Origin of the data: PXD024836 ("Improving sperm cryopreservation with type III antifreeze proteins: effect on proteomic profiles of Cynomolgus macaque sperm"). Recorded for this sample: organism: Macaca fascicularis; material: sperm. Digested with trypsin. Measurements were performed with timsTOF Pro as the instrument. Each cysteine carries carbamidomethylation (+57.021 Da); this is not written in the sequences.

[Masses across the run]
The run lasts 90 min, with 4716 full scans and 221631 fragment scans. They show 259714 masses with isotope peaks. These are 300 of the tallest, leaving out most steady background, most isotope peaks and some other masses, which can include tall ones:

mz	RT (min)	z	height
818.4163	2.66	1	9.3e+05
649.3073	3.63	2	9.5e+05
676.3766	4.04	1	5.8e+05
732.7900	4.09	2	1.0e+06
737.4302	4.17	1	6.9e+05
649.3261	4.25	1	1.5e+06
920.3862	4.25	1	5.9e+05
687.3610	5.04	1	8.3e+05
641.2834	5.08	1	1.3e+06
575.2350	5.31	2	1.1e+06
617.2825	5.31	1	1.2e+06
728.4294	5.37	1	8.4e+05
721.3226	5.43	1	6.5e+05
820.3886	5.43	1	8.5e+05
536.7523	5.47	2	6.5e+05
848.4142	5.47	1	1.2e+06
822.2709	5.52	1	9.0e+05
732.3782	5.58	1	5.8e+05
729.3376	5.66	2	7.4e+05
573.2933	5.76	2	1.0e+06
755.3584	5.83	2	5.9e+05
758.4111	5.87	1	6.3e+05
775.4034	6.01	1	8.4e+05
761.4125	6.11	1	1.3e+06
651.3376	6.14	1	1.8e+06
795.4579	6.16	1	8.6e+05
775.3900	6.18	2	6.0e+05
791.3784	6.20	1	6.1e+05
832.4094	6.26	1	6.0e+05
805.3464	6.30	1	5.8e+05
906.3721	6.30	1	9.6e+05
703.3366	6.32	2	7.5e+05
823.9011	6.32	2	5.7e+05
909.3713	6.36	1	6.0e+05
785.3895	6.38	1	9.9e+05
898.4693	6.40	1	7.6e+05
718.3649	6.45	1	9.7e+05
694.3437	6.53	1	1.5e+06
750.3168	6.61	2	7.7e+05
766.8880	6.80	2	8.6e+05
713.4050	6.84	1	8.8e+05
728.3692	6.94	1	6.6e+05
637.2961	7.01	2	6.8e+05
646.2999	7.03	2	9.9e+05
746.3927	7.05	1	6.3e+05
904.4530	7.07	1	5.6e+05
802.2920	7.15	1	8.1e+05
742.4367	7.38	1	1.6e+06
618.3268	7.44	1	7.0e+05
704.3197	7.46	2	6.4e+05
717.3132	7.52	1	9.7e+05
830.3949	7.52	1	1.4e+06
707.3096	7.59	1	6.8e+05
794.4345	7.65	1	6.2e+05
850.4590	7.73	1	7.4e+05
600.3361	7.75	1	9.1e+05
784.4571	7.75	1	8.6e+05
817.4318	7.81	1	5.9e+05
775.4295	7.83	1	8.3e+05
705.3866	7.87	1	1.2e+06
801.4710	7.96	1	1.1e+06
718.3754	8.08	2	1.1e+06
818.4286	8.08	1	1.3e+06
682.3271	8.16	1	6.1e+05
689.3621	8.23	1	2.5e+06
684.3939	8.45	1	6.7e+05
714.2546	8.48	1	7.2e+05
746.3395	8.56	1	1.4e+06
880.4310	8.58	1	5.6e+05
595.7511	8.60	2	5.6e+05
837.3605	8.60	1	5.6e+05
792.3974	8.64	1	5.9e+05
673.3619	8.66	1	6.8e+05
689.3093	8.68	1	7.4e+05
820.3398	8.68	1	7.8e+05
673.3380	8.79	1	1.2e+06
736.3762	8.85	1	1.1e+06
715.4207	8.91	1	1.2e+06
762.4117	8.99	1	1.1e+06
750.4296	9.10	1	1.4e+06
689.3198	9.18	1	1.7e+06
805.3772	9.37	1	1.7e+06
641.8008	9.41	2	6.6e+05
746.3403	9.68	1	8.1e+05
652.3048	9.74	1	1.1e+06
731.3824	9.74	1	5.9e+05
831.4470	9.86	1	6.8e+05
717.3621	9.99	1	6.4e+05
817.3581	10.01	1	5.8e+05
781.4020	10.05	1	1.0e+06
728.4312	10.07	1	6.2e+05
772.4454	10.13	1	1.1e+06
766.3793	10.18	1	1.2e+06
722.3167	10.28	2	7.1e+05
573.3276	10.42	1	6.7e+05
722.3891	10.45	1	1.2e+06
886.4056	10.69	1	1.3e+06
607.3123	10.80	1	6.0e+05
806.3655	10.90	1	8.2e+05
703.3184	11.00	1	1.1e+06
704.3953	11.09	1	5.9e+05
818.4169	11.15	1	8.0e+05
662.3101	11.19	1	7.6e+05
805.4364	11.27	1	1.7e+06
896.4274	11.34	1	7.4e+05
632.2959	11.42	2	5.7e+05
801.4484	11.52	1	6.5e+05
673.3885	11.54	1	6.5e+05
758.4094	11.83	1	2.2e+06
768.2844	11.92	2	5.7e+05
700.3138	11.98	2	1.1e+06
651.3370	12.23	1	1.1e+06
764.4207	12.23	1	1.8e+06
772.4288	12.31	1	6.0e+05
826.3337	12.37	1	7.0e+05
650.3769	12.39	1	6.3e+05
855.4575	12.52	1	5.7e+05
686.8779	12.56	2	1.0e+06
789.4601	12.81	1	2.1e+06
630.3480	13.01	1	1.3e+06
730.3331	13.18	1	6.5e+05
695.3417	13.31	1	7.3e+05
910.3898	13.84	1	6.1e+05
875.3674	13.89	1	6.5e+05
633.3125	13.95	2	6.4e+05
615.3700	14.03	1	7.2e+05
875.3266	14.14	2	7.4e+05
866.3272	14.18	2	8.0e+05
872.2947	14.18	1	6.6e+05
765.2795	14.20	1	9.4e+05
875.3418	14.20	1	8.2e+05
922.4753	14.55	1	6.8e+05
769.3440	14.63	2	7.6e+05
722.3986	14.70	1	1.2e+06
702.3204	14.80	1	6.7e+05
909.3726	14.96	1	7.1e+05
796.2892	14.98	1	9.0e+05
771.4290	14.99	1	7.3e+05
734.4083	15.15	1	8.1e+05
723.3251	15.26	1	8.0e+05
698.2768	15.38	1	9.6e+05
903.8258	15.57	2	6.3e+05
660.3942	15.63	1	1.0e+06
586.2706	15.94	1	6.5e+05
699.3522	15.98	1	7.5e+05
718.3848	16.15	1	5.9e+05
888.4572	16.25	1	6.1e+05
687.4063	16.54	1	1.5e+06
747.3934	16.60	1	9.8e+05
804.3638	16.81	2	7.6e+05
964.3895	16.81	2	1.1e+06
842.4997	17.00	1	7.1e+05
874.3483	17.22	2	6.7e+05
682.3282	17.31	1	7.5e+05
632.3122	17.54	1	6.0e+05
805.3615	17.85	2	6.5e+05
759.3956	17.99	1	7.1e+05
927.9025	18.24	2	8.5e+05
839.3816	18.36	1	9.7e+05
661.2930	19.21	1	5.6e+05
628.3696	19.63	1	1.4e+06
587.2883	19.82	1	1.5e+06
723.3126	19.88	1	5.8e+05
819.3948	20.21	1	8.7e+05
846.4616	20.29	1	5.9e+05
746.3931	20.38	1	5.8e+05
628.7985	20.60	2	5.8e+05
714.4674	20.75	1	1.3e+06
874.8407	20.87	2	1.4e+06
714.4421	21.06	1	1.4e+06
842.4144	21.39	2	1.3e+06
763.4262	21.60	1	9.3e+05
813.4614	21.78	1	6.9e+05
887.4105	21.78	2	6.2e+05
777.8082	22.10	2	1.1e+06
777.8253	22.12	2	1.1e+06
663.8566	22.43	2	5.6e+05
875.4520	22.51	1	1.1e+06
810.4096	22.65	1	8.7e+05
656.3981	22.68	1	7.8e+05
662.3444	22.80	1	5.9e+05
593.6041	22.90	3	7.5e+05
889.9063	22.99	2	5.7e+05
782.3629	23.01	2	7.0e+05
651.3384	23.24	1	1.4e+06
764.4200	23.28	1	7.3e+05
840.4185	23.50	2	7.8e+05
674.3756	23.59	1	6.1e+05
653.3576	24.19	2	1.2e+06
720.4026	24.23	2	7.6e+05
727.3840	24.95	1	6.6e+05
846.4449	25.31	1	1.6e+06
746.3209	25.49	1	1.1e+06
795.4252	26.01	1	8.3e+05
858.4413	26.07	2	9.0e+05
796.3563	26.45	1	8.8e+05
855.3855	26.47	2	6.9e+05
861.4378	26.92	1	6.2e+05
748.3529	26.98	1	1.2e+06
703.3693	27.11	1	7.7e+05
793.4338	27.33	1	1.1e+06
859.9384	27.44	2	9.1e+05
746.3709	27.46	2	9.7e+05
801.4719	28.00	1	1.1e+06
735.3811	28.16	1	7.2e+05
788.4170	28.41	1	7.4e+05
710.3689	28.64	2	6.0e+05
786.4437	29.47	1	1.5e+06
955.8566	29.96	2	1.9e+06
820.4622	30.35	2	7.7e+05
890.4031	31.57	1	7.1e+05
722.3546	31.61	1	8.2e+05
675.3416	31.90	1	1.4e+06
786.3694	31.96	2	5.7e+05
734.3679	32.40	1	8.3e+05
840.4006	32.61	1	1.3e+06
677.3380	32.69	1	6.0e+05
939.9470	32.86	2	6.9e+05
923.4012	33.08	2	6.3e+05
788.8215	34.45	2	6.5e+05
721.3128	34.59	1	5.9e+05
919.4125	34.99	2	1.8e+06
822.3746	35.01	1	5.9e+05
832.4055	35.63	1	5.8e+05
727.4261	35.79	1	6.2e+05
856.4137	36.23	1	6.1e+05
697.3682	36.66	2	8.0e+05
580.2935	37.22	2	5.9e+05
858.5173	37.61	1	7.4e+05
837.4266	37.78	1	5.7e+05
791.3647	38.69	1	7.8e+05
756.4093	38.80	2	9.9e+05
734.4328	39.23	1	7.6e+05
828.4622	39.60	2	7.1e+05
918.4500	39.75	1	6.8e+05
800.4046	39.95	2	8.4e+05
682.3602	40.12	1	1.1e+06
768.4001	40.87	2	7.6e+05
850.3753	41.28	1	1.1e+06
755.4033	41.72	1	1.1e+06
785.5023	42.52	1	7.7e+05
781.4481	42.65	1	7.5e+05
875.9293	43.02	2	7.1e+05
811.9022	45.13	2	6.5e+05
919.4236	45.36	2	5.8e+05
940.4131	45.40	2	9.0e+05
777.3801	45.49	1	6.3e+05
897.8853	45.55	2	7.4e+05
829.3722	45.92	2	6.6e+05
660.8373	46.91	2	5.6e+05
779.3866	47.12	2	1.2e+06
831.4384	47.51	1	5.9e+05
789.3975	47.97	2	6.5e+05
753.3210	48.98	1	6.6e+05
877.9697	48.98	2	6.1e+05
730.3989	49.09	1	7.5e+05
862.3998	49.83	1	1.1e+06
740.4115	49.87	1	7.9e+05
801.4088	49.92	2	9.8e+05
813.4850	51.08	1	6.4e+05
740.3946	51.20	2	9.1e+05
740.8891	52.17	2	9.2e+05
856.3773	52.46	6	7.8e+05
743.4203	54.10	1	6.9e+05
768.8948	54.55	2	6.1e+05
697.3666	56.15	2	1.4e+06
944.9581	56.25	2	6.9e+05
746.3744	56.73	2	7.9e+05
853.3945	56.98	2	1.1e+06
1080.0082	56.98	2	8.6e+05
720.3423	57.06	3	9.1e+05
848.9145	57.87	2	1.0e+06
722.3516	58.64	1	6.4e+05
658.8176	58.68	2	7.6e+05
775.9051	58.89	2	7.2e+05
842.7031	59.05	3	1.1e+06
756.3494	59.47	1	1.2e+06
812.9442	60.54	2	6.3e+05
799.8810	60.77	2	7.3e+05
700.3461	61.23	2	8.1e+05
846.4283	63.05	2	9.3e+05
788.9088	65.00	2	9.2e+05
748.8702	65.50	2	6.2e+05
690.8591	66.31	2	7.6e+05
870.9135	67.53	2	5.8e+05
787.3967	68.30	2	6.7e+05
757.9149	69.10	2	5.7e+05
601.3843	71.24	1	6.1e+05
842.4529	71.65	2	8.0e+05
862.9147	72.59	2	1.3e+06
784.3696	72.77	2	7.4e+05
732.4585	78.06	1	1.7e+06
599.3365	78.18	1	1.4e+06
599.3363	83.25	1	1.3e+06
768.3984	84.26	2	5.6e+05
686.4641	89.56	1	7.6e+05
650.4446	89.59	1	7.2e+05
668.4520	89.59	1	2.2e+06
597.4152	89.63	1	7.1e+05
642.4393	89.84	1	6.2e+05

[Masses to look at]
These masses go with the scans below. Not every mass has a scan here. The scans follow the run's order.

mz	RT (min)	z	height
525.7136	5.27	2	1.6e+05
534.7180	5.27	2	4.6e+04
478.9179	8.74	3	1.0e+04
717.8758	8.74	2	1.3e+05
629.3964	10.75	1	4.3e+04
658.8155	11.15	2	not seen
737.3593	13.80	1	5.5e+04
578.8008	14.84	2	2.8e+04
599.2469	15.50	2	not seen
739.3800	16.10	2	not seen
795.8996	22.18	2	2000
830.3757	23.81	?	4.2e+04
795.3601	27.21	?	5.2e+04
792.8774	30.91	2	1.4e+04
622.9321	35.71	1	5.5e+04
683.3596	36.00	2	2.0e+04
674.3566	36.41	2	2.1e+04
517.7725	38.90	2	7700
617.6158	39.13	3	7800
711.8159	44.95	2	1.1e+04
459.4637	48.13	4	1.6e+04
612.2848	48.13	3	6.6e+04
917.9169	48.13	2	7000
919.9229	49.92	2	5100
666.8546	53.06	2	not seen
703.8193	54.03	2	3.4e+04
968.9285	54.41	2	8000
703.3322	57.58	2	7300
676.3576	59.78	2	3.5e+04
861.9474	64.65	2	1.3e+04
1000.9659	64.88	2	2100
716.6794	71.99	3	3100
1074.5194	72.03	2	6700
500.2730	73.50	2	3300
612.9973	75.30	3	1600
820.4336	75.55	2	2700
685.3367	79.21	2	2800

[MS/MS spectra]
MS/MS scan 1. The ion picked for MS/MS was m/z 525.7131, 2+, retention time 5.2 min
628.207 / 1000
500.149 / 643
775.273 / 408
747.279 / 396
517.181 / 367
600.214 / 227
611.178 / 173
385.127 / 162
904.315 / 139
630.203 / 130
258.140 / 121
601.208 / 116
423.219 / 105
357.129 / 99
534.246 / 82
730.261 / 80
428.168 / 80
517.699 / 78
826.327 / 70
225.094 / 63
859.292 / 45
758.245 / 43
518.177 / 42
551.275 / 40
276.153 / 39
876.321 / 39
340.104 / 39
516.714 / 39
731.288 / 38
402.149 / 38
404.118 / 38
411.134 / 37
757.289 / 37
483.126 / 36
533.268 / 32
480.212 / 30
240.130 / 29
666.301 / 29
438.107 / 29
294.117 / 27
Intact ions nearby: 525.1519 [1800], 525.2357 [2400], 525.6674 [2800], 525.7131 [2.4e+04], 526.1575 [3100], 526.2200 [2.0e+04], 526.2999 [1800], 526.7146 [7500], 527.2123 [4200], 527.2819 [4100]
Assignments: none
Interpretation: no peptide assigned

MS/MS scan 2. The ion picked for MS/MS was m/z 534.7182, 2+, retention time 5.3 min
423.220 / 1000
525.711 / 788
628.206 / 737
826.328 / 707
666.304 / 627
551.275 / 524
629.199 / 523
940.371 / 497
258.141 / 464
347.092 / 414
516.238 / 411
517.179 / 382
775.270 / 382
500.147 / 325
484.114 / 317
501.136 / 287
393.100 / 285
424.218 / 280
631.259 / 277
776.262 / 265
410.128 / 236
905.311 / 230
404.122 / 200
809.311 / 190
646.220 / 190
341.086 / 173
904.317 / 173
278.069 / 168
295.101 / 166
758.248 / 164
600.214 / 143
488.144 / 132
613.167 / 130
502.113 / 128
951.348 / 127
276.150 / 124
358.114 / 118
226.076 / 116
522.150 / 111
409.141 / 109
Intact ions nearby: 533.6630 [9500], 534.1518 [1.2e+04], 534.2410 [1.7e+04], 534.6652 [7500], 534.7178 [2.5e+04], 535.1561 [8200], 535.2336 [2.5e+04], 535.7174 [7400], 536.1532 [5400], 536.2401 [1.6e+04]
Assignments:
276.150  y2+ +EK
423.220  y3+ +F
551.275  y4+ +Q
666.304  y5+ +D
826.328  y6+ +C
940.371  y7+ +N
646.220  b5+
258.141  y2-H2O+
809.311  y6-NH3+
226.076  b2-NH3+
500.147  b4-H2O+
501.136  b4-NH3+
628.206  b5-H2O+
629.199  b5-NH3+
775.270  b6-H2O+
776.262  b6-NH3+
904.317  b7-H2O+
905.311  b7-NH3+
525.711  precursor-H2O++
Interpretation: QNCDQFEK (confidence 99%)

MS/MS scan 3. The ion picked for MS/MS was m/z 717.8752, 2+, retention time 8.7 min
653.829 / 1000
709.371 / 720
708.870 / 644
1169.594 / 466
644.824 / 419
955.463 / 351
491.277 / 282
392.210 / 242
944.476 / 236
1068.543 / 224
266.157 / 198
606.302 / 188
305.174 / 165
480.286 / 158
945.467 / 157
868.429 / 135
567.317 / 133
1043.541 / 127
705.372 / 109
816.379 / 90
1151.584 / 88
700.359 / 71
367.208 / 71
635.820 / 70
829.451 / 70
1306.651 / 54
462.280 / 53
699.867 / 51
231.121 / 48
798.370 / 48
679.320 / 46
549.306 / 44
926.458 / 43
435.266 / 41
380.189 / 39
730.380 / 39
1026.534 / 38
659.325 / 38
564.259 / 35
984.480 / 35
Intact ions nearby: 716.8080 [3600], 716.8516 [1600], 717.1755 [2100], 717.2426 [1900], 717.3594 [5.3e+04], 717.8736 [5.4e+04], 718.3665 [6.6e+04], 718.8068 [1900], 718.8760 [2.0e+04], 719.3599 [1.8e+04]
Assignments:
305.174  y3+ +TGK
392.210  y4+ +S
491.277  y5+ +V
606.302  y6+ +D
705.372  y7+ +V
868.429  y8+ +Y
955.463  y9+ +S
1068.543  y10+ +L
1169.594  y11+ +T
1306.651  y12+ +H
653.829  y12++
266.157  b2+ +KH
367.208  b3+ +T
480.286  b4+ +L
567.317  b5+ +S
730.380  b6+ +Y
829.451  b7+ +V
944.476  b8+ +D
1043.541  b9+ +V
644.824  b12++ +STG
1151.584  y11-H2O+
462.280  b4-H2O+
549.306  b5-H2O+
926.458  b8-H2O+
635.820  b12-H2O++
708.870  precursor-H2O++
709.371  precursor-NH3++
Interpretation: KHTLSYVDVSTGK (confidence 99%)

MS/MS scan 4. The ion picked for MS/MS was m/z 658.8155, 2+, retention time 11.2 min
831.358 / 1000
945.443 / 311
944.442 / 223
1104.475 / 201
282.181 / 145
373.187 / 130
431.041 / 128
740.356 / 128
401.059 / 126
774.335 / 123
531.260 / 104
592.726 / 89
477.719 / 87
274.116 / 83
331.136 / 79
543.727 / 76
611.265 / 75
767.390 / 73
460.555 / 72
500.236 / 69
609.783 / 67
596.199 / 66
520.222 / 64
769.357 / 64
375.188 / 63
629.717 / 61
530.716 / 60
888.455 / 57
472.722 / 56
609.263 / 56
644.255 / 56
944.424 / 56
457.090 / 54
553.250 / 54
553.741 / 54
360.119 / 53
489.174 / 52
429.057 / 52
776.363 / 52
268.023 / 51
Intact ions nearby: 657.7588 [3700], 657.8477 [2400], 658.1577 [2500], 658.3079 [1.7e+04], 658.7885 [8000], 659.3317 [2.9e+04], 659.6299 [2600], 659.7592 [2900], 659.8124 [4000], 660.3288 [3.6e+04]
Assignments:
531.260  y4+
774.335  y6+ +NE
831.358  y7+ +G
944.442  y8+ +I
472.722  y8++
1104.475  y9+ +C
373.187  b3+ +VLC
543.727  y9-H2O++
769.357  b7-NH3+
274.116  internal LC
331.136  internal CIG
Interpretation: VLCIGNENNQR (confidence 99%)

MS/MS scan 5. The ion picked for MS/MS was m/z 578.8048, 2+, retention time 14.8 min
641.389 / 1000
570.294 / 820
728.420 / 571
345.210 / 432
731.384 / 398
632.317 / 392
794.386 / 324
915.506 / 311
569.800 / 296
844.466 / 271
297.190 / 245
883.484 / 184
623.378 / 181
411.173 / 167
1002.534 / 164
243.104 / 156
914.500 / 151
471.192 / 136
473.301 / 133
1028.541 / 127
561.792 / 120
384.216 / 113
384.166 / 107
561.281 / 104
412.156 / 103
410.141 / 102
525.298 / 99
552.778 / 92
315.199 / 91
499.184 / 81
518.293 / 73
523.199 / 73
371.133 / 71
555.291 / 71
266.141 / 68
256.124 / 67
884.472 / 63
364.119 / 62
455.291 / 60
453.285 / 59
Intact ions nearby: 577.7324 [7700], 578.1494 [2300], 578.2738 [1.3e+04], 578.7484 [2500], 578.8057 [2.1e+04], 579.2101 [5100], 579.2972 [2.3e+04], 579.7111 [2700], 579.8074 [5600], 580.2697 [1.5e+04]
Assignments:
345.210  y3+ +PTK
473.301  y4+ +K
641.389  y6+ +PA
728.420  y7+ +S
914.500  y8+ +W
1028.541  y9+ +N
243.104  b2+ +QN
455.291  y4-H2O+
623.378  y6-H2O+
411.173  b3-H2O+
412.156  b3-NH3+
499.184  b4-NH3+
794.386  b7-H2O+
569.800  precursor-H2O++
570.294  precursor-NH3++
256.124  internal SPA
297.190  internal PAK
384.216  internal SPAK
Interpretation: QNWSPAKPTK (confidence 99%)

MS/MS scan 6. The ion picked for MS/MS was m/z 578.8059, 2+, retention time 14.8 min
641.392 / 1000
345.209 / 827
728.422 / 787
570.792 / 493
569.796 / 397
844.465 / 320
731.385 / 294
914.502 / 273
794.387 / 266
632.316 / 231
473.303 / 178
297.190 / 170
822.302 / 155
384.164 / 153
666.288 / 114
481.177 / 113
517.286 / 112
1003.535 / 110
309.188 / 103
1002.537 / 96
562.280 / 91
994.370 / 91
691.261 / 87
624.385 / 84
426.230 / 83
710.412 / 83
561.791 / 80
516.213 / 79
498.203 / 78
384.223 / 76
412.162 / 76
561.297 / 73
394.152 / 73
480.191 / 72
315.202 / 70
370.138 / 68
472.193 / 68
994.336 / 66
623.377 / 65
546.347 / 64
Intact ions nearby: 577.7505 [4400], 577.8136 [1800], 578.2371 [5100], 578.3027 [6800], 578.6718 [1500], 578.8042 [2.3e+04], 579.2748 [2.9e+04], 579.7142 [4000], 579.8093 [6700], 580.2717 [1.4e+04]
Same precursor as scan 5 and at about the same time. Shared peaks include that scan's y3+, y4+, y6+, y7+ and y8+.
Assignments:
345.209  y3+ +PTK
473.303  y4+ +K
641.392  y6+ +PA
728.422  y7+ +S
914.502  y8+ +W
516.213  b4+
623.377  y6-H2O+
710.412  y7-H2O+
412.162  b3-NH3+
498.203  b4-H2O+
666.288  b6-H2O+
794.387  b7-H2O+
569.796  precursor-H2O++
297.190  internal PAK
Interpretation: QNWSPAKPTK (confidence 99%)

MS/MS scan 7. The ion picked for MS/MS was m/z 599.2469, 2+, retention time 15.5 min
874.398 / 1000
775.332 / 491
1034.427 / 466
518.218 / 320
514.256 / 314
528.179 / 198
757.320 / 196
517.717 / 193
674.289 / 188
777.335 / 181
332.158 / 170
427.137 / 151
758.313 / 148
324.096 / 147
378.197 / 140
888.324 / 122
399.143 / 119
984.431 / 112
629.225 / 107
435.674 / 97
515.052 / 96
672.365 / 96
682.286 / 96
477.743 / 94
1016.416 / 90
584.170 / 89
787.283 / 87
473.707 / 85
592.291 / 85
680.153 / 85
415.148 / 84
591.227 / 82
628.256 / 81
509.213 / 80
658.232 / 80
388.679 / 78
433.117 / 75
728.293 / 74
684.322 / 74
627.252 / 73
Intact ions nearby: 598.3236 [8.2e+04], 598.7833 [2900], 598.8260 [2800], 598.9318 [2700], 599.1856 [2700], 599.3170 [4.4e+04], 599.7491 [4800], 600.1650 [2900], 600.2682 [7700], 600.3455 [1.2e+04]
Assignments:
514.256  y4+
674.289  y5+ +C
775.332  y6+ +T
874.398  y7+ +V
1034.427  y8+ +C
517.717  y8++
324.096  b2+ +YC
757.320  y6-H2O+
1016.416  y8-H2O+
399.143  internal TCH
427.137  internal CHE
528.179  internal TCHE
Interpretation: YCVTCHETK (confidence 99%)

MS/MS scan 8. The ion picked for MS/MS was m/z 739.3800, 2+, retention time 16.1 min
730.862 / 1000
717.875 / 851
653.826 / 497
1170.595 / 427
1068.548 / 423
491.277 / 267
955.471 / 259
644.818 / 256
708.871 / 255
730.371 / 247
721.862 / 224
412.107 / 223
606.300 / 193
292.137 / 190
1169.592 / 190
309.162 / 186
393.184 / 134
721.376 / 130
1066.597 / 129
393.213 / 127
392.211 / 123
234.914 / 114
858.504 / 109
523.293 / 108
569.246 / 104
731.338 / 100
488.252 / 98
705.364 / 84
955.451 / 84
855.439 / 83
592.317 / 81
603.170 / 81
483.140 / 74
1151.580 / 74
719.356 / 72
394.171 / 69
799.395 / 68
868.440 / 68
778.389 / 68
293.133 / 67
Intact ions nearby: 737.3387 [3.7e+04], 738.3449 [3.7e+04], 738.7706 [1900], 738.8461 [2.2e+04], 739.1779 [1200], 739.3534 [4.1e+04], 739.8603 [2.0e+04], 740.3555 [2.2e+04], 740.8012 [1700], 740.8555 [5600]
Compared with scan 3, the neutral mass is about 43.01 Da heavier. Shared peaks include that scan's y5+, y6+, y7+, y8+, y9+, y10+, y11+ and y12++. Moved by the same mass: that scan's b2+ to 309.162, b4+ to 523.293.
Assignments:
392.211  y4+
491.277  y5+ +V
606.300  y6+ +D
705.364  y7+ +V
868.440  y8+ +Y
955.471  y9+ +S
1068.548  y10+ +L
1169.592  y11+ +T
653.826  y12++ +H
309.162  b2+ +K(carb)H
523.293  b4+ +TL
1151.580  y11-H2O+
644.818  y12-H2O++
292.137  b2-NH3+
393.184  b3-NH3+
592.317  b5-H2O+
855.439  b7-NH3+
730.371  precursor-H2O++
730.862  precursor-NH3++
Interpretation: K(carb)HTLSYVDVSTGK (confidence 75%); alternatively (carb)-KHTLSYVDVSTGK (confidence 15%)
Localization is not certain.

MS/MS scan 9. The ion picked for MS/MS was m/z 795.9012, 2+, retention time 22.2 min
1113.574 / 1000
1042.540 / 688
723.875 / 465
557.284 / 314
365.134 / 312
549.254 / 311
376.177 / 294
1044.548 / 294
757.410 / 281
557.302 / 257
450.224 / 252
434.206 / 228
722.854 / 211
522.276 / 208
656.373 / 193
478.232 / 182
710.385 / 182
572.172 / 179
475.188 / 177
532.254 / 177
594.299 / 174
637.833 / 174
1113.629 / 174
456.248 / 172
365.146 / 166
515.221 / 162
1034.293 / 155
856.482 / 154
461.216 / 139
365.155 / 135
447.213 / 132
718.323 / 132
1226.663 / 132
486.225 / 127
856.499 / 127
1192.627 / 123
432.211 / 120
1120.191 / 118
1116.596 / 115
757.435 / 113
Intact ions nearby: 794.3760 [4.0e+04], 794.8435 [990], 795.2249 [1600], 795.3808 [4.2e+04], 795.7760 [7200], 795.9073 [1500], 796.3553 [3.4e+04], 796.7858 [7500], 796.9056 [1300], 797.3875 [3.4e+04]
Assignments:
456.248  y4+
557.302  y5+ +T
656.373  y6+ +V
757.410  y7+ +T
856.482  y8+ +V
1042.540  y10+ +GE
1113.574  y11+ +A
1226.663  y12+ +I
723.875  y14++ +YG
365.146  b4+
478.232  b5+ +I
549.254  b6+ +A
722.854  b15++
Interpretation: GSYGIAGEVTVTTAHK (confidence 99%)

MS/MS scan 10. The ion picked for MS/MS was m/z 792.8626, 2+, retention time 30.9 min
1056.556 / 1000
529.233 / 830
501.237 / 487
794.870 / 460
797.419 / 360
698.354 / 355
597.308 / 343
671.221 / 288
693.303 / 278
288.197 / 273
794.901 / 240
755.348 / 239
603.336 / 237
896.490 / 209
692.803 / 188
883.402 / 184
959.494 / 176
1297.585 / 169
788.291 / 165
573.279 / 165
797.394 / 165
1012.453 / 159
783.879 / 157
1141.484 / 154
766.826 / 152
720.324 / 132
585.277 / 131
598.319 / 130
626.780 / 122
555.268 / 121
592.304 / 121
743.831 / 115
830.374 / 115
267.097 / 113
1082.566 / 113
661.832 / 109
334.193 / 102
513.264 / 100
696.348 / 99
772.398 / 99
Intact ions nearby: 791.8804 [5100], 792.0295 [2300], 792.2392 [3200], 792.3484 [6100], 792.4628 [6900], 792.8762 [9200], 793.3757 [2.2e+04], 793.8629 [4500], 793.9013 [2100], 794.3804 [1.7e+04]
Assignments:
755.348  y5+
883.402  y6+ +Q
1012.453  y7+ +E
1141.484  y8+ +E
692.803  y10++ +DK
573.279  b5+
830.374  b7+ +EQ
626.780  b10++ +YMQ
555.268  b5-H2O+
693.303  y10++ iso1
Interpretation: SLDKEEQYMQWK (confidence 99%)

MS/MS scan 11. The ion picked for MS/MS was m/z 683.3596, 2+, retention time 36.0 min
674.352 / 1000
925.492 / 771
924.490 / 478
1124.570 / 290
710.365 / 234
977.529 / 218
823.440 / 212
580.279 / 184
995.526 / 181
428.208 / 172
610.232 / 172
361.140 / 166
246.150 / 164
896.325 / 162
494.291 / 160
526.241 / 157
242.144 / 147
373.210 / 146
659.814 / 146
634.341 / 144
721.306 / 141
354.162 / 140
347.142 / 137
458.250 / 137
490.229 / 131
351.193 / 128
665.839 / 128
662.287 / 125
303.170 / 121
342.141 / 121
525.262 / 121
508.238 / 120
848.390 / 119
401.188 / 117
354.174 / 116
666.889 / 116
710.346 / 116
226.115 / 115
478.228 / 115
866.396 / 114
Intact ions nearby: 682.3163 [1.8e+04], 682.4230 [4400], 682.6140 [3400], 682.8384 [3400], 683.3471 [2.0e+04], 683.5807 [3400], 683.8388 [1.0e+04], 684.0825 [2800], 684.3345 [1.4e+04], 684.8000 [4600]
Assignments:
494.291  y4+
710.365  y6+ +SE
823.440  y7+ +I
924.490  y8+ +T
995.526  y9+ +A
1124.570  y10+ +E
242.144  b2+ +QL
354.162  b3-NH3+
525.262  b5-H2O+
526.241  b5-NH3+
674.352  precursor-H2O++
Interpretation: QLEATISEAYIK (confidence 99%)

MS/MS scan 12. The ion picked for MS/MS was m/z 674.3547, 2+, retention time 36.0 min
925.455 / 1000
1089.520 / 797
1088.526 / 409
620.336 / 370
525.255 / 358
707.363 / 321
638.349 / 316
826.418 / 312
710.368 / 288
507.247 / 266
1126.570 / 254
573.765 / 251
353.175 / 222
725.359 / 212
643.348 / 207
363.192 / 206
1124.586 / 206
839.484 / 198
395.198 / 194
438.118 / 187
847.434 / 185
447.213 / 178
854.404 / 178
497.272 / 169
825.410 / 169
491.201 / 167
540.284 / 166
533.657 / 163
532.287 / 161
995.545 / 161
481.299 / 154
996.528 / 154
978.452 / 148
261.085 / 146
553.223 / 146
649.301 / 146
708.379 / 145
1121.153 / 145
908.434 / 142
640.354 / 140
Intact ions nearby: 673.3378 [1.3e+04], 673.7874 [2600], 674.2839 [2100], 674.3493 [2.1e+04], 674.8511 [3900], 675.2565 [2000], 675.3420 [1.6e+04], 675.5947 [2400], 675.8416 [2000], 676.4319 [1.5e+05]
Assignments: none
Interpretation: no reliable match

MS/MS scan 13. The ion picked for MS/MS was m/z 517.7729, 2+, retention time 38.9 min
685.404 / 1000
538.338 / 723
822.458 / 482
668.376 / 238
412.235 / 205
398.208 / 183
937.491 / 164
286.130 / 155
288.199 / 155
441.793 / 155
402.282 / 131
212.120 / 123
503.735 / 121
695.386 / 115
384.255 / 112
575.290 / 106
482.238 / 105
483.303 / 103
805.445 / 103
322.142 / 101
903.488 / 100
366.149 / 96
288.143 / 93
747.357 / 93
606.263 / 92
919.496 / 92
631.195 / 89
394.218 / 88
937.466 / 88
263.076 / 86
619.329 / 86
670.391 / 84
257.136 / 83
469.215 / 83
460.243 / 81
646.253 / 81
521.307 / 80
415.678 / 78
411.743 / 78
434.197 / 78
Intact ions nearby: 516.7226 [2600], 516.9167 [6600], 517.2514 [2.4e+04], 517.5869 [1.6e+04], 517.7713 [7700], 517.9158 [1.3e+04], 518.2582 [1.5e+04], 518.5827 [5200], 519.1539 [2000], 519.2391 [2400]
Assignments:
288.199  y2+ +LR
538.338  y4+ +HL
685.404  y5+ +F
822.458  y6+ +H
411.743  y6++
937.491  y7+ +D
747.357  b6+
384.255  y3-NH3+
521.307  y4-NH3+
668.376  y5-NH3+
805.445  y6-NH3+
919.496  y7-H2O+
460.243  y7-H2O++
322.142  a3+
Interpretation: PDHFHLLR (confidence 99%)

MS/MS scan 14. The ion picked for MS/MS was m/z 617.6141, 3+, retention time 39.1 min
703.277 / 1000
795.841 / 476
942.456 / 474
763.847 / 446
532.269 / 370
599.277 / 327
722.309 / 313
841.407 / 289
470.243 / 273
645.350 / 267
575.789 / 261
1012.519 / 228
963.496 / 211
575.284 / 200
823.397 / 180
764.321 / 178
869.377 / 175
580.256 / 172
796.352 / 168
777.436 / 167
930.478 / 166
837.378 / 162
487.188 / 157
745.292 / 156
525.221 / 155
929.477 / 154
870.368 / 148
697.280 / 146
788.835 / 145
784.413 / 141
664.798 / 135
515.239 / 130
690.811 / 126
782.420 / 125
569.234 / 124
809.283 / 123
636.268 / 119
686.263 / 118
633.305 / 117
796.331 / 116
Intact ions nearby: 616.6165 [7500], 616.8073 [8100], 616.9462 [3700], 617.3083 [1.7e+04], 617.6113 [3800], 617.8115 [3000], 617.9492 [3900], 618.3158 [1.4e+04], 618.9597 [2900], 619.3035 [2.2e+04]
Assignments:
532.269  y5+
645.350  y6+ +I
782.420  y7+ +H
929.477  y8+ +F
664.798  y11++ +DHM(ox)
722.309  y12++ +D
795.841  y13++ +F
869.377  y14++ +F
788.835  b13++
515.239  y5-NH3+
763.847  y13-CH4SO++
837.378  y14-CH4SO++
930.478  y8+ iso1
Interpretation: IFFDDHM(ox)FHIEGAQK (confidence 99%)

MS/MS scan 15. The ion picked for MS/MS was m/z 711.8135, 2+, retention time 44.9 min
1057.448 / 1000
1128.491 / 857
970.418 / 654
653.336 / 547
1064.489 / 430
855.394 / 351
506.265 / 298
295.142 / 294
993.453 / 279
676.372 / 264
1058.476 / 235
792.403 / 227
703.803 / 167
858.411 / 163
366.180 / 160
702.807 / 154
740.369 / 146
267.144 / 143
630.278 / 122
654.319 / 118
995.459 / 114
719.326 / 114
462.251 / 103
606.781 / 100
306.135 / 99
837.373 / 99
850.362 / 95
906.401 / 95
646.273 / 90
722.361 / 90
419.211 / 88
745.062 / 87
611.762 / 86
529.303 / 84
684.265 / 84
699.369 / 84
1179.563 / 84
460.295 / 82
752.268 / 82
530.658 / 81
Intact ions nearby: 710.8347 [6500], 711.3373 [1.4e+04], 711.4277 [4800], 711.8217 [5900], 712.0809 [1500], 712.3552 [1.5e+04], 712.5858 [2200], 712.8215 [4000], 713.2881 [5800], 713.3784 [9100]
Assignments:
506.265  y4+
653.336  y5+ +F
740.369  y6+ +S
855.394  y7+ +D
970.418  y8+ +D
1057.448  y9+ +S
1128.491  y10+ +A
295.142  b2+ +FF
366.180  b3+ +A
676.372  y6-CH4SO+
722.361  y6-H2O+
837.373  y7-H2O+
993.453  y9-CH4SO+
1064.489  y10-CH4SO+
267.144  a2+
702.807  precursor-H2O++
Interpretation: FFASDDSFAM(ox)IR (confidence 99%)

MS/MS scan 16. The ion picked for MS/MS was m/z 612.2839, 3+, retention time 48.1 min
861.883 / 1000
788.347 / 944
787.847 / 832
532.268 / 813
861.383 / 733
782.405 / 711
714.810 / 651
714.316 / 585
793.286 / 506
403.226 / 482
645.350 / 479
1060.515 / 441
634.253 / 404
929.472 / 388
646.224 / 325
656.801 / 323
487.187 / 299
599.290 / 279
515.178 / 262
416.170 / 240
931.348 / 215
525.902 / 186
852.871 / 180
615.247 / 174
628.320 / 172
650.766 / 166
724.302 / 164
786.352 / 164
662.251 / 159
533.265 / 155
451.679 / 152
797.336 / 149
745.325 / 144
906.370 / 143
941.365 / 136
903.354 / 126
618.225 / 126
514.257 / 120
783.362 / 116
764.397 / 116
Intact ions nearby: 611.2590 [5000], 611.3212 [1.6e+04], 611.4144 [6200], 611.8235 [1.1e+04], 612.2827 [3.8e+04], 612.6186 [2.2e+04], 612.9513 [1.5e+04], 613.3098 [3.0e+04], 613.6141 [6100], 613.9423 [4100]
Relative to scan 14, this peptide measures about 15.99 Da lighter. Shared peaks include scan 14's y5+, y6+, y7+ and y8+. Shifted by that mass, divided by the ion's charge: that scan's y11++ to 656.801, y12++ to 714.316, y13++ to 787.847, y14++ to 861.383.
Assignments:
403.226  y4+
532.268  y5+ +E
645.350  y6+ +I
782.405  y7+ +H
929.472  y8+ +F
1060.515  y9+ +M
599.290  y10++ +H
656.801  y11++ +D
714.316  y12++ +D
787.847  y13++ +F
861.383  y14++ +F
906.370  b7+
745.325  b12++
514.257  y5-H2O+
628.320  y6-NH3+
764.397  y7-H2O+
852.871  y14-NH3++
416.170  internal HMF
788.347  y13++ iso1
861.883  y14++ iso1
Interpretation: IFFDDHMFHIEGAQK (confidence 99%)

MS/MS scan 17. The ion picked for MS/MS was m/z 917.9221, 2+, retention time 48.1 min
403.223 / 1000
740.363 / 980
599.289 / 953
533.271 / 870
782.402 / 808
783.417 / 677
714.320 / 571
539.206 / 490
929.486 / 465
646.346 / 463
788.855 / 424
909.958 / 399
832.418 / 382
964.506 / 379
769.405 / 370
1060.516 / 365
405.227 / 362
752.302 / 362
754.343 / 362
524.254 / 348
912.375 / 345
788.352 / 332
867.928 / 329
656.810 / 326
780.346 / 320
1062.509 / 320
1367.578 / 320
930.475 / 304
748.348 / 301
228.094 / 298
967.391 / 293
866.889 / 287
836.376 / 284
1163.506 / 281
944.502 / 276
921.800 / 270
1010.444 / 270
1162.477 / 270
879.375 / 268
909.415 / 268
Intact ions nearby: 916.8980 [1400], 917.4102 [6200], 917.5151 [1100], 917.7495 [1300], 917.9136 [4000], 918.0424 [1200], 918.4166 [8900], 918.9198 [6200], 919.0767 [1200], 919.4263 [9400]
The same neutral mass as scan 16, in a different charge state and at about the same time. Recurring here: scan 16's y4+, y7+, y8+, y9+, y10++, y11++ and y12++.
Assignments:
403.223  y4+
782.402  y7+ +HIE
929.486  y8+ +F
1060.516  y9+ +M
599.289  y10++ +H
656.810  y11++ +D
714.320  y12++ +D
836.376  b14-NH3++
909.415  precursor-NH3++
Interpretation: IFFDDHMFHIEGAQK (confidence 99%)

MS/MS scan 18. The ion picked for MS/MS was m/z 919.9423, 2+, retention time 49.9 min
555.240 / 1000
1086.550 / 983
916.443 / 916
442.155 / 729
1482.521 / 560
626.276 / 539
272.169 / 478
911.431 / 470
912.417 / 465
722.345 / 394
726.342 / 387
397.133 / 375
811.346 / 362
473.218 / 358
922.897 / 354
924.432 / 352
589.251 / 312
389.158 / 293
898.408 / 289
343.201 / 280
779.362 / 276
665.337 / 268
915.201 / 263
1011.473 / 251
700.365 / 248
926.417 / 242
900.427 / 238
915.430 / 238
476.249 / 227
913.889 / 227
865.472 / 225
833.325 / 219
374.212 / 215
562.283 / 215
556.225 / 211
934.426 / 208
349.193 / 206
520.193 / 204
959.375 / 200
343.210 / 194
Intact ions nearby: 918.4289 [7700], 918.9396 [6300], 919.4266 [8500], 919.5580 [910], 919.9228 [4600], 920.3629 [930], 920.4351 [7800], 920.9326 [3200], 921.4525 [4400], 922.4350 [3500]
Assignments:
272.169  y2+ +PR
343.210  y3+ +A
915.430  y8+
442.155  b3+ +DYY
555.240  b4+ +I
626.276  b5+ +A
811.346  b7+ +QG
924.432  b8+ +L
1011.473  b9+ +S
898.408  y8-NH3+
911.431  precursor-NH3++
476.249  internal YIAQ
Interpretation: DYYIAQGLSEDQLAPR (confidence 99%)

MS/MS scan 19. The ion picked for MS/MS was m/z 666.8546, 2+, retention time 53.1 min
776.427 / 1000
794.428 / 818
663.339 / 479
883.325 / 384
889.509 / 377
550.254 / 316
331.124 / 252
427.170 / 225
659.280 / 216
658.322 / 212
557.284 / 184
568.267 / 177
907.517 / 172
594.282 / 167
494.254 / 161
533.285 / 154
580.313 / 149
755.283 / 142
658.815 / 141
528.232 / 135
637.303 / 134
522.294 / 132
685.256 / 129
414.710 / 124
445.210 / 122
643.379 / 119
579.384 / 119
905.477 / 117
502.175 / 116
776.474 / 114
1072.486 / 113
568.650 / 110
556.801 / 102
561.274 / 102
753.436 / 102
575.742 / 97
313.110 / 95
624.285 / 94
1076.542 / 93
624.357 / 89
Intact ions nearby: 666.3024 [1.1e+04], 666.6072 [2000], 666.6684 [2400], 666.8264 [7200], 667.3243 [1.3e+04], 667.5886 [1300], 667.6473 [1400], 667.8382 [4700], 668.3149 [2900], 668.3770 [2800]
Assignments: none
Interpretation: unassigned

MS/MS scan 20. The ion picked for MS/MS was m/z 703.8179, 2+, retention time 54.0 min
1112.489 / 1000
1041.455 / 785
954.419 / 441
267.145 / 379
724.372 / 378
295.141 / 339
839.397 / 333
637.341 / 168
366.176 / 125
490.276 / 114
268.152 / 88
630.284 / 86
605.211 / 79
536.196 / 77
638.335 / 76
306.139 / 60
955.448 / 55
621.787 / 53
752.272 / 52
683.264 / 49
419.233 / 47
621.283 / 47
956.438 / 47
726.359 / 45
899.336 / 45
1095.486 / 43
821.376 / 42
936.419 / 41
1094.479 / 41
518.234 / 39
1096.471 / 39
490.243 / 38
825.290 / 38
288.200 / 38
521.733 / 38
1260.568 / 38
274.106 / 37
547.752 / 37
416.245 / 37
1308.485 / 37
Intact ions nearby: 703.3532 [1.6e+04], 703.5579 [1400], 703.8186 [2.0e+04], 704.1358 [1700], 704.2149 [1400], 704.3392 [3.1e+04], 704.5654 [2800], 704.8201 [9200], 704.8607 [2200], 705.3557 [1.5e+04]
Against scan 15, this peptide measures about 15.99 Da lighter. Recurring here: scan 15's b2+ and b3+. Moved by the same mass: that scan's y4+ to 490.276, y5+ to 637.341, y6+ to 724.372, y7+ to 839.397, y8+ to 954.419.
Assignments:
288.200  y2+ +IR
490.276  y4+ +AM
637.341  y5+ +F
724.372  y6+ +S
839.397  y7+ +D
954.419  y8+ +D
1041.455  y9+ +S
1112.489  y10+ +A
630.284  y11++ +F
295.141  b2+ +FF
366.176  b3+ +A
683.264  b6+ +SDD
936.419  y8-H2O+
1094.479  y10-H2O+
621.283  y11-H2O++
752.272  b7-H2O+
267.145  a2+
306.139  internal FAS
621.787  y11-H2O++ iso1
1095.486  y10-H2O+ iso1
Interpretation: FFASDDSFAMIR (confidence 99%)

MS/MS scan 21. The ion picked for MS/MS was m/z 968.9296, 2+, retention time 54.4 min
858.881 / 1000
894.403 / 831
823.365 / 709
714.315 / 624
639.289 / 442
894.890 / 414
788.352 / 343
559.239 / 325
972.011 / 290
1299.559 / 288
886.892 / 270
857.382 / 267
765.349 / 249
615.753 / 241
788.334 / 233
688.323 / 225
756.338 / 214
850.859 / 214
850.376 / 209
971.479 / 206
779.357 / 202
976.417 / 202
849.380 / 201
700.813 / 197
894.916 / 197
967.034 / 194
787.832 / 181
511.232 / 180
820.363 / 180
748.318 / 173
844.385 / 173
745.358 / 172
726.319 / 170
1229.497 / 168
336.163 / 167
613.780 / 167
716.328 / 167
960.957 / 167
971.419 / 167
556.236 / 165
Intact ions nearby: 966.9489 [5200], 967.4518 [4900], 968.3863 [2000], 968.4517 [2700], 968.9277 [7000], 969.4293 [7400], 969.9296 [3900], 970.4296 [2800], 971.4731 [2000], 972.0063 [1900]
Assignments:
336.163  b3+ +TPH
756.338  b6+ +CFL
857.382  b7+ +T
1299.559  b12+
714.315  b13++ +Q
823.365  b15++ +FA
858.881  b16++ +A
894.403  b17++ +A
820.363  y9-NH3+
850.376  b16-NH3++
Interpretation: TPHCFLTDQGAAQFAAAM (confidence 90%)

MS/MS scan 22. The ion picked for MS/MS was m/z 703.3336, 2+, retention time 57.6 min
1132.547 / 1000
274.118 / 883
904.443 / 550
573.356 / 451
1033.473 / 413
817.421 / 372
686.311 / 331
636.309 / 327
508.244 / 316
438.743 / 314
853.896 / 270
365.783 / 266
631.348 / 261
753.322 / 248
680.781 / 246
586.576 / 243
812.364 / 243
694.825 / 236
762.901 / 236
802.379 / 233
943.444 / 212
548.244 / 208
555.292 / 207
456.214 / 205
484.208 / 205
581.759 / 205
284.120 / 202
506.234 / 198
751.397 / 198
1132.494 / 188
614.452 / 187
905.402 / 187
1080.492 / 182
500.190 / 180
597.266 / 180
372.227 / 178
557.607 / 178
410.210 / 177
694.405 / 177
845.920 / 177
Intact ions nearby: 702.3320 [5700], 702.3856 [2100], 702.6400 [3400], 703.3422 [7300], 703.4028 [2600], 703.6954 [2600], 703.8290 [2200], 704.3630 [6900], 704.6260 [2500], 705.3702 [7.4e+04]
Assignments:
631.348  y5+
817.421  y6+ +W
904.443  y7+ +S
1132.547  y9+ +VE
274.118  b2+ +SW
508.244  y8-H2O++
694.825  precursor-NH3++
Interpretation: SWVESWNEQIK (confidence 75%); alternatively anything else (confidence 25%)

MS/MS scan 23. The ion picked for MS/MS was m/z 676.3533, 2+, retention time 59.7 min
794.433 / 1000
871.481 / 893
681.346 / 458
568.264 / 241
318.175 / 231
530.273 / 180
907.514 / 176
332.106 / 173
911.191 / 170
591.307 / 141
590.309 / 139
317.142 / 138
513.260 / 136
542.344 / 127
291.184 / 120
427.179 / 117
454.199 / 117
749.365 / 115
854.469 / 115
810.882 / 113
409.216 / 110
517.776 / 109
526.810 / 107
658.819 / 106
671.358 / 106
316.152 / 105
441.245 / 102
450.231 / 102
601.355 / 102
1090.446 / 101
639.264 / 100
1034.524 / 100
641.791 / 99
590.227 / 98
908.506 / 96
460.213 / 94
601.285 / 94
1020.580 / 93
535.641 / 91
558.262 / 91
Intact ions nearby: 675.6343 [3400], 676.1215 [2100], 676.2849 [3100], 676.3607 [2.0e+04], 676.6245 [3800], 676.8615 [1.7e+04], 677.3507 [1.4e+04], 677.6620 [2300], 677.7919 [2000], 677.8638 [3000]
Assignments:
568.264  y4+
681.346  y5+ +L
794.433  y6+ +L
907.514  y7+ +L
1020.580  y8+ +L
332.106  b3+ +TN(deam)D
558.262  b5+ +LL
671.358  b6+ +L
427.179  b4-H2O+
530.273  a5+
Interpretation: TN(deam)DLLLLETYR (confidence 98%)

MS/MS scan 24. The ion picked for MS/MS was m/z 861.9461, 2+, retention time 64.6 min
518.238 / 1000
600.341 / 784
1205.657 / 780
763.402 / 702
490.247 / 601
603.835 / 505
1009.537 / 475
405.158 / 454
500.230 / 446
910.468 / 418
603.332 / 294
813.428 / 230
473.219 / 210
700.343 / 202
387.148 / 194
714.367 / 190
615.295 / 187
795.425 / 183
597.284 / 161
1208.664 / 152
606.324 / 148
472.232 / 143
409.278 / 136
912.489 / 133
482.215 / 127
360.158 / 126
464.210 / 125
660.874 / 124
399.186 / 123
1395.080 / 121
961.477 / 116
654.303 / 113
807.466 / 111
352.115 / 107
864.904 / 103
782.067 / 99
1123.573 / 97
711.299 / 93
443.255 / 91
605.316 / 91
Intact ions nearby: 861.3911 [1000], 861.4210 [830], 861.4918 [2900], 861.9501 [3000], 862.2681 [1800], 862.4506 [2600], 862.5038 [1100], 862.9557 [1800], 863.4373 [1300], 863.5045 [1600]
Assignments:
600.341  y6+
763.402  y7+ +Y
910.468  y8+ +F
1009.537  y9+ +V
1205.657  y11+ +PV
603.332  y11++
405.158  b4+
518.238  b5+ +L
615.295  b6+ +P
714.367  b7+ +V
813.428  b8+ +V
387.148  b4-H2O+
500.230  b5-H2O+
597.284  b6-H2O+
795.425  b8-H2O+
490.247  a5+
409.278  internal LPVV
606.324  internal PVVFY
Interpretation: STTDLPVVFYPSALGR (confidence 90%)

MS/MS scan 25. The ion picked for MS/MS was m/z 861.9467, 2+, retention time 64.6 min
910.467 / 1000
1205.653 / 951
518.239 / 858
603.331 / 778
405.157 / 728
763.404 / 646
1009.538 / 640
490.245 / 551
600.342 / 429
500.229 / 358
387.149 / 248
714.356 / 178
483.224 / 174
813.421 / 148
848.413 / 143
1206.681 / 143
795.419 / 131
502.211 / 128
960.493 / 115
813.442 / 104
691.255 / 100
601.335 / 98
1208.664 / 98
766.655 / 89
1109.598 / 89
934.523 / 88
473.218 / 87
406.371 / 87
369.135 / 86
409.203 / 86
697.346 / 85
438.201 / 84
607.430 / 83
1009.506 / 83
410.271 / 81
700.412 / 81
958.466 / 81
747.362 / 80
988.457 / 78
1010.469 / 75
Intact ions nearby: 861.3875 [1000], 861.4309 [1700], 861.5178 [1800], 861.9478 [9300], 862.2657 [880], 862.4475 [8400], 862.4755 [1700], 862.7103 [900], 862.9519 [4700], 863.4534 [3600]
Same precursor as scan 24 and at about the same time. Recurring here: scan 24's b7+, b8+, y6+, y7+, y8+, y9+, y11+ and y11++.
Assignments:
600.342  y6+
763.404  y7+ +Y
910.467  y8+ +F
1009.538  y9+ +V
1205.653  y11+ +PV
603.331  y11++
405.157  b4+
518.239  b5+ +L
714.356  b7+ +PV
813.421  b8+ +V
960.493  b9+ +F
387.149  b4-H2O+
500.229  b5-H2O+
795.419  b8-H2O+
490.245  a5+
Interpretation: STTDLPVVFYPSALGR (confidence 90%)

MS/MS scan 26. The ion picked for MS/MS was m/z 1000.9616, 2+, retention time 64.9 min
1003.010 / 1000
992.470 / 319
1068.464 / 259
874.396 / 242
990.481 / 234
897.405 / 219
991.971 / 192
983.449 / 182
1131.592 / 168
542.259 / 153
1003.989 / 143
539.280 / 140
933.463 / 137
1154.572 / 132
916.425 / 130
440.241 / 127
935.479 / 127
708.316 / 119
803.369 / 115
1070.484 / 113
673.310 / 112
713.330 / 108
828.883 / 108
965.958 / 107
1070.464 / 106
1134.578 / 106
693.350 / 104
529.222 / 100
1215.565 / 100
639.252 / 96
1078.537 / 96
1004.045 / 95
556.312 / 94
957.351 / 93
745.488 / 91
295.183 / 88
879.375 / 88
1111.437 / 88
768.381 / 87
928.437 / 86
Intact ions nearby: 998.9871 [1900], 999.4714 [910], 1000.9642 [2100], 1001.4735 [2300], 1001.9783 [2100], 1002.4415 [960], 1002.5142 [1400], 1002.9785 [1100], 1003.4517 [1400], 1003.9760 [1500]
Assignments:
897.405  y7+
1068.464  y9+ +GN
1215.565  y10+ +F
673.310  b6+
933.463  b8+ +LF
990.481  b9+ +G
713.330  y12-H2O++
928.437  y16-NH3++
768.381  b7-H2O+
916.425  b8-NH3+
991.971  precursor-H2O++
992.470  precursor-NH3++
Interpretation: QISQTDLFGNPMMYDLK (confidence 80%); alternatively anything else (confidence 20%)

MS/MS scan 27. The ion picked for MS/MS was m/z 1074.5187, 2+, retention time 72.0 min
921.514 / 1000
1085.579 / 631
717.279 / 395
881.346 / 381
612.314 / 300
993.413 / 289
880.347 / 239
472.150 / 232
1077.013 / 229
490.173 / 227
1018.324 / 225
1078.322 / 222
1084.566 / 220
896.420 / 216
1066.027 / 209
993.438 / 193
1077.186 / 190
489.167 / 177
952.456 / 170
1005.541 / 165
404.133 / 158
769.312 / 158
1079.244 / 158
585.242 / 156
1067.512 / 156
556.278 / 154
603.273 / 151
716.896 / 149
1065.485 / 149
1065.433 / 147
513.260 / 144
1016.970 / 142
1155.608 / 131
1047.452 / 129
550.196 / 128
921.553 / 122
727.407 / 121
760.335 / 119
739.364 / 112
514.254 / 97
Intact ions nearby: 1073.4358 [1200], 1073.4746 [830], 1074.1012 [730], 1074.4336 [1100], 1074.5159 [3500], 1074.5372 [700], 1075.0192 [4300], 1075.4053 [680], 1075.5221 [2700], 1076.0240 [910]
Assignments:
513.260  y4+
612.314  y5+ +V
921.514  y8+ +PVI
1084.566  y9+ +Y
1155.608  y10+ +A
489.167  b4+
717.279  b6+ +LD
880.347  b7+ +Y
993.438  b8+ +L
472.150  b4-NH3+
585.242  b5-NH3+
1047.452  b9-NH3+
1066.027  precursor-NH3++
Interpretation: (ac)-MNNSLDYLAYPVIVSNHR (confidence 90%)

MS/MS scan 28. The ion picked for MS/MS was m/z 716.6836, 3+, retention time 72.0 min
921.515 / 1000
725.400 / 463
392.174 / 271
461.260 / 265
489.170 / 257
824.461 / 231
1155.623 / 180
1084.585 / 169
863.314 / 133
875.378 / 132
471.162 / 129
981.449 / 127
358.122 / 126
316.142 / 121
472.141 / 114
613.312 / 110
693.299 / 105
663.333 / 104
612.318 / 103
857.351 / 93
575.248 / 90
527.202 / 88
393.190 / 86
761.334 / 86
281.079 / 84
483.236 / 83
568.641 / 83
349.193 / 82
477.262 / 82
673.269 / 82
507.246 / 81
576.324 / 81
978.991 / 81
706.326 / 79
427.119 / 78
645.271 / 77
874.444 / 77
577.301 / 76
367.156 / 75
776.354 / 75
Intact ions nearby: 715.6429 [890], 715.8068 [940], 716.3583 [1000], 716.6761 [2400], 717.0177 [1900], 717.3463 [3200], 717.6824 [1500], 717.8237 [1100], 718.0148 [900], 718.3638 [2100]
Same neutral mass as scan 27, in a different charge state and at about the same time. Shared peaks include that scan's b4+, y5+, y8+, y9+ and y10+.
Assignments:
612.318  y5+
725.400  y6+ +I
824.461  y7+ +V
921.515  y8+ +P
461.260  y8++
1084.585  y9+ +Y
1155.623  y10+ +A
489.170  b4+
978.991  y17-H2O++
471.162  b4-H2O+
472.141  b4-NH3+
863.314  b7-NH3+
Interpretation: (ac)-MNNSLDYLAYPVIVSNHR (confidence 90%)

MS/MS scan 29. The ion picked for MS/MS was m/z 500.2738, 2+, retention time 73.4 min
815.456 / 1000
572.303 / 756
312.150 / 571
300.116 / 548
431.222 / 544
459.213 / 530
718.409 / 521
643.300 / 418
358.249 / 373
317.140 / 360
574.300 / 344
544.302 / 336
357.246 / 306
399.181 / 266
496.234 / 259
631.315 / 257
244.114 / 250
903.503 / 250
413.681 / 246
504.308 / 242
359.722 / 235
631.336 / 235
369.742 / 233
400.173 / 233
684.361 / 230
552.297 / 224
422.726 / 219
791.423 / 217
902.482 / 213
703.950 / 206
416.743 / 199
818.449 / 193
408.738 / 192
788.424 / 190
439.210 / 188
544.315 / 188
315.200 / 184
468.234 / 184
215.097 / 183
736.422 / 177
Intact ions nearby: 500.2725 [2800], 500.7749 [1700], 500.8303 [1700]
Assignments:
357.246  y3+ +LPK
504.308  y4+ +F
718.409  y6+ +DV
815.456  y7+ +P
902.482  y8+ +S
496.234  b5+
643.300  b6+ +F
300.116  internal SPD
312.150  internal PDV
399.181  internal SPDV
572.303  internal PDVFL
Interpretation: PSPDVFLPK (confidence 98%)

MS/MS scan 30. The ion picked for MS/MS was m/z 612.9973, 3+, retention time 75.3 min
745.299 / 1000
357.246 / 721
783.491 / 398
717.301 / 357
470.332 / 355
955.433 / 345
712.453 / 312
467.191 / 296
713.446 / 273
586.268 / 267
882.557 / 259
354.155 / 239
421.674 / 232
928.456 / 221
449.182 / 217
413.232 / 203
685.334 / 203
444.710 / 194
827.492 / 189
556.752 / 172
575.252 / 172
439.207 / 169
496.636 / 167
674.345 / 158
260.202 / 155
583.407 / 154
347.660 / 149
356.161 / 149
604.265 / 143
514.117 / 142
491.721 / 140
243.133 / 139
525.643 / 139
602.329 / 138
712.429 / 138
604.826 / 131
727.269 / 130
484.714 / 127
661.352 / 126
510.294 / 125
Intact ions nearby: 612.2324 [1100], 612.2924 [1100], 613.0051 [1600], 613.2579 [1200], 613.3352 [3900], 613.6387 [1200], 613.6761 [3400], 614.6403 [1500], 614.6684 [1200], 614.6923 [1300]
Assignments:
357.246  y3+ +PLK
470.332  y4+ +I
583.407  y5+ +L
712.453  y6+ +E
783.491  y7+ +A
882.557  y8+ +V
467.191  b5+
745.299  b7+ +FM
421.674  b8++ +P
955.433  b9+ +I
449.182  b5-H2O+
243.133  internal EL
413.232  internal IVAE
Interpretation: GANHSFMPIVAELIPLK (confidence 99%)

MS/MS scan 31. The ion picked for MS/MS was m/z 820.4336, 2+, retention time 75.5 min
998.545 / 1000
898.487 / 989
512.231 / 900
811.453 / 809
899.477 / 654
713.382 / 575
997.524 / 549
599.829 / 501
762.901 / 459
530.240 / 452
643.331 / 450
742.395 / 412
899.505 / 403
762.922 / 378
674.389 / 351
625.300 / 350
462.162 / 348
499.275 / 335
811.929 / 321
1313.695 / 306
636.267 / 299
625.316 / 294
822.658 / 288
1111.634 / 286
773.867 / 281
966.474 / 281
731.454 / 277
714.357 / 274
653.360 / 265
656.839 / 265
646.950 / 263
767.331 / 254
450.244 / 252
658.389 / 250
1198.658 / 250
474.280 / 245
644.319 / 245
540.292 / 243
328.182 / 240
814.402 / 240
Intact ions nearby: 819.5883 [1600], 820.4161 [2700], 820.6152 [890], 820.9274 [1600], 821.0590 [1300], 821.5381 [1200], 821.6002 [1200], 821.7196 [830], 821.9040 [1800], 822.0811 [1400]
Assignments:
474.280  y3+ +WLR
674.389  y5+ +SL
811.453  y6+ +H
898.487  y7+ +S
499.275  y8++ +V
656.839  y11++ +DSL
713.382  y12++ +I
762.922  y13++ +V
328.182  b3+ +DVI
530.240  b5+ +DS
643.331  b6+ +L
742.395  b7+ +V
966.474  b9+ +SH
512.231  b5-H2O+
625.316  b6-H2O+
811.929  precursor-NH3++
Interpretation: DVIDSLVSHSLWLR (confidence 99%)

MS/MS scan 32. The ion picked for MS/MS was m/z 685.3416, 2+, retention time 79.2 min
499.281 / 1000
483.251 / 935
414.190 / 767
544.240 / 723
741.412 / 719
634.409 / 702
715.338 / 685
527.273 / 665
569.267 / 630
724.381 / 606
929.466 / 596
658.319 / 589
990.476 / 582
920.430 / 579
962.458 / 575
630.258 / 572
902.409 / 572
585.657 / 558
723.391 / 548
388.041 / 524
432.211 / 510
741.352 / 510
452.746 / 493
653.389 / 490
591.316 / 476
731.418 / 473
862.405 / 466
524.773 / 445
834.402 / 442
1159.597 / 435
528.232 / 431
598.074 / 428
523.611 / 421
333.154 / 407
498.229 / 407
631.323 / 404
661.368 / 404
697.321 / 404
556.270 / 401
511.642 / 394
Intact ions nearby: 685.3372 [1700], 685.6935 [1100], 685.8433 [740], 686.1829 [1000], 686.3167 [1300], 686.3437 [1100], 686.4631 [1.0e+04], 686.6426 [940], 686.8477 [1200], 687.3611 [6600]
Assignments:
498.229  y5+
527.273  b5+
741.412  b7+ +TL
929.466  b9+ +MG
723.391  b7-H2O+
724.381  b7-NH3+
Interpretation: TLPTNTLMGFGAF (confidence 65%); alternatively anything else (confidence 35%)

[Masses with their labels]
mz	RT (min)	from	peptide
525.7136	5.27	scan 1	unassigned
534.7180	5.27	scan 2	QNCDQFEK
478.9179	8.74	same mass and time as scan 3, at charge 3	KHTLSYVDVSTGK
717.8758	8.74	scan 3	KHTLSYVDVSTGK
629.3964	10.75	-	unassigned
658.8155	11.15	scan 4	VLCIGNENNQR
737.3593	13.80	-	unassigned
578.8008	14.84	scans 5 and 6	QNWSPAKPTK
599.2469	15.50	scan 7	YCVTCHETK
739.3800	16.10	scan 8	K(carb)HTLSYVDVSTGK (site uncertain)
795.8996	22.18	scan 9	GSYGIAGEVTVTTAHK
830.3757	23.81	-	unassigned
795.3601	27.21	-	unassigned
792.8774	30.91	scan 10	SLDKEEQYMQWK
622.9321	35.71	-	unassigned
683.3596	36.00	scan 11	QLEATISEAYIK
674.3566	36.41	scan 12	unassigned
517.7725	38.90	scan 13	PDHFHLLR
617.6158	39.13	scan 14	IFFDDHM(ox)FHIEGAQK
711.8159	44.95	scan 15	FFASDDSFAM(ox)IR
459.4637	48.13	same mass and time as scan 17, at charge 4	IFFDDHMFHIEGAQK
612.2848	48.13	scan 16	IFFDDHMFHIEGAQK
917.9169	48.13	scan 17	IFFDDHMFHIEGAQK
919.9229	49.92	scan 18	DYYIAQGLSEDQLAPR
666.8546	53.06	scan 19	unassigned
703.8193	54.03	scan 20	FFASDDSFAMIR
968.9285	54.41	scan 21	TPHCFLTDQGAAQFAAAM
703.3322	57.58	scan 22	SWVESWNEQIK (uncertain)
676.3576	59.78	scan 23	TN(deam)DLLLLETYR
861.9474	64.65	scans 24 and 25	STTDLPVVFYPSALGR
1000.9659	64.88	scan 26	QISQTDLFGNPMMYDLK (uncertain)
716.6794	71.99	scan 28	(ac)-MNNSLDYLAYPVIVSNHR
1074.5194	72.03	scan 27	(ac)-MNNSLDYLAYPVIVSNHR
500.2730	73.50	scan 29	PSPDVFLPK
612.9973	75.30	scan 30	GANHSFMPIVAELIPLK
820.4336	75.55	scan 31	DVIDSLVSHSLWLR
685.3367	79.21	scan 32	TLPTNTLMGFGAF (uncertain)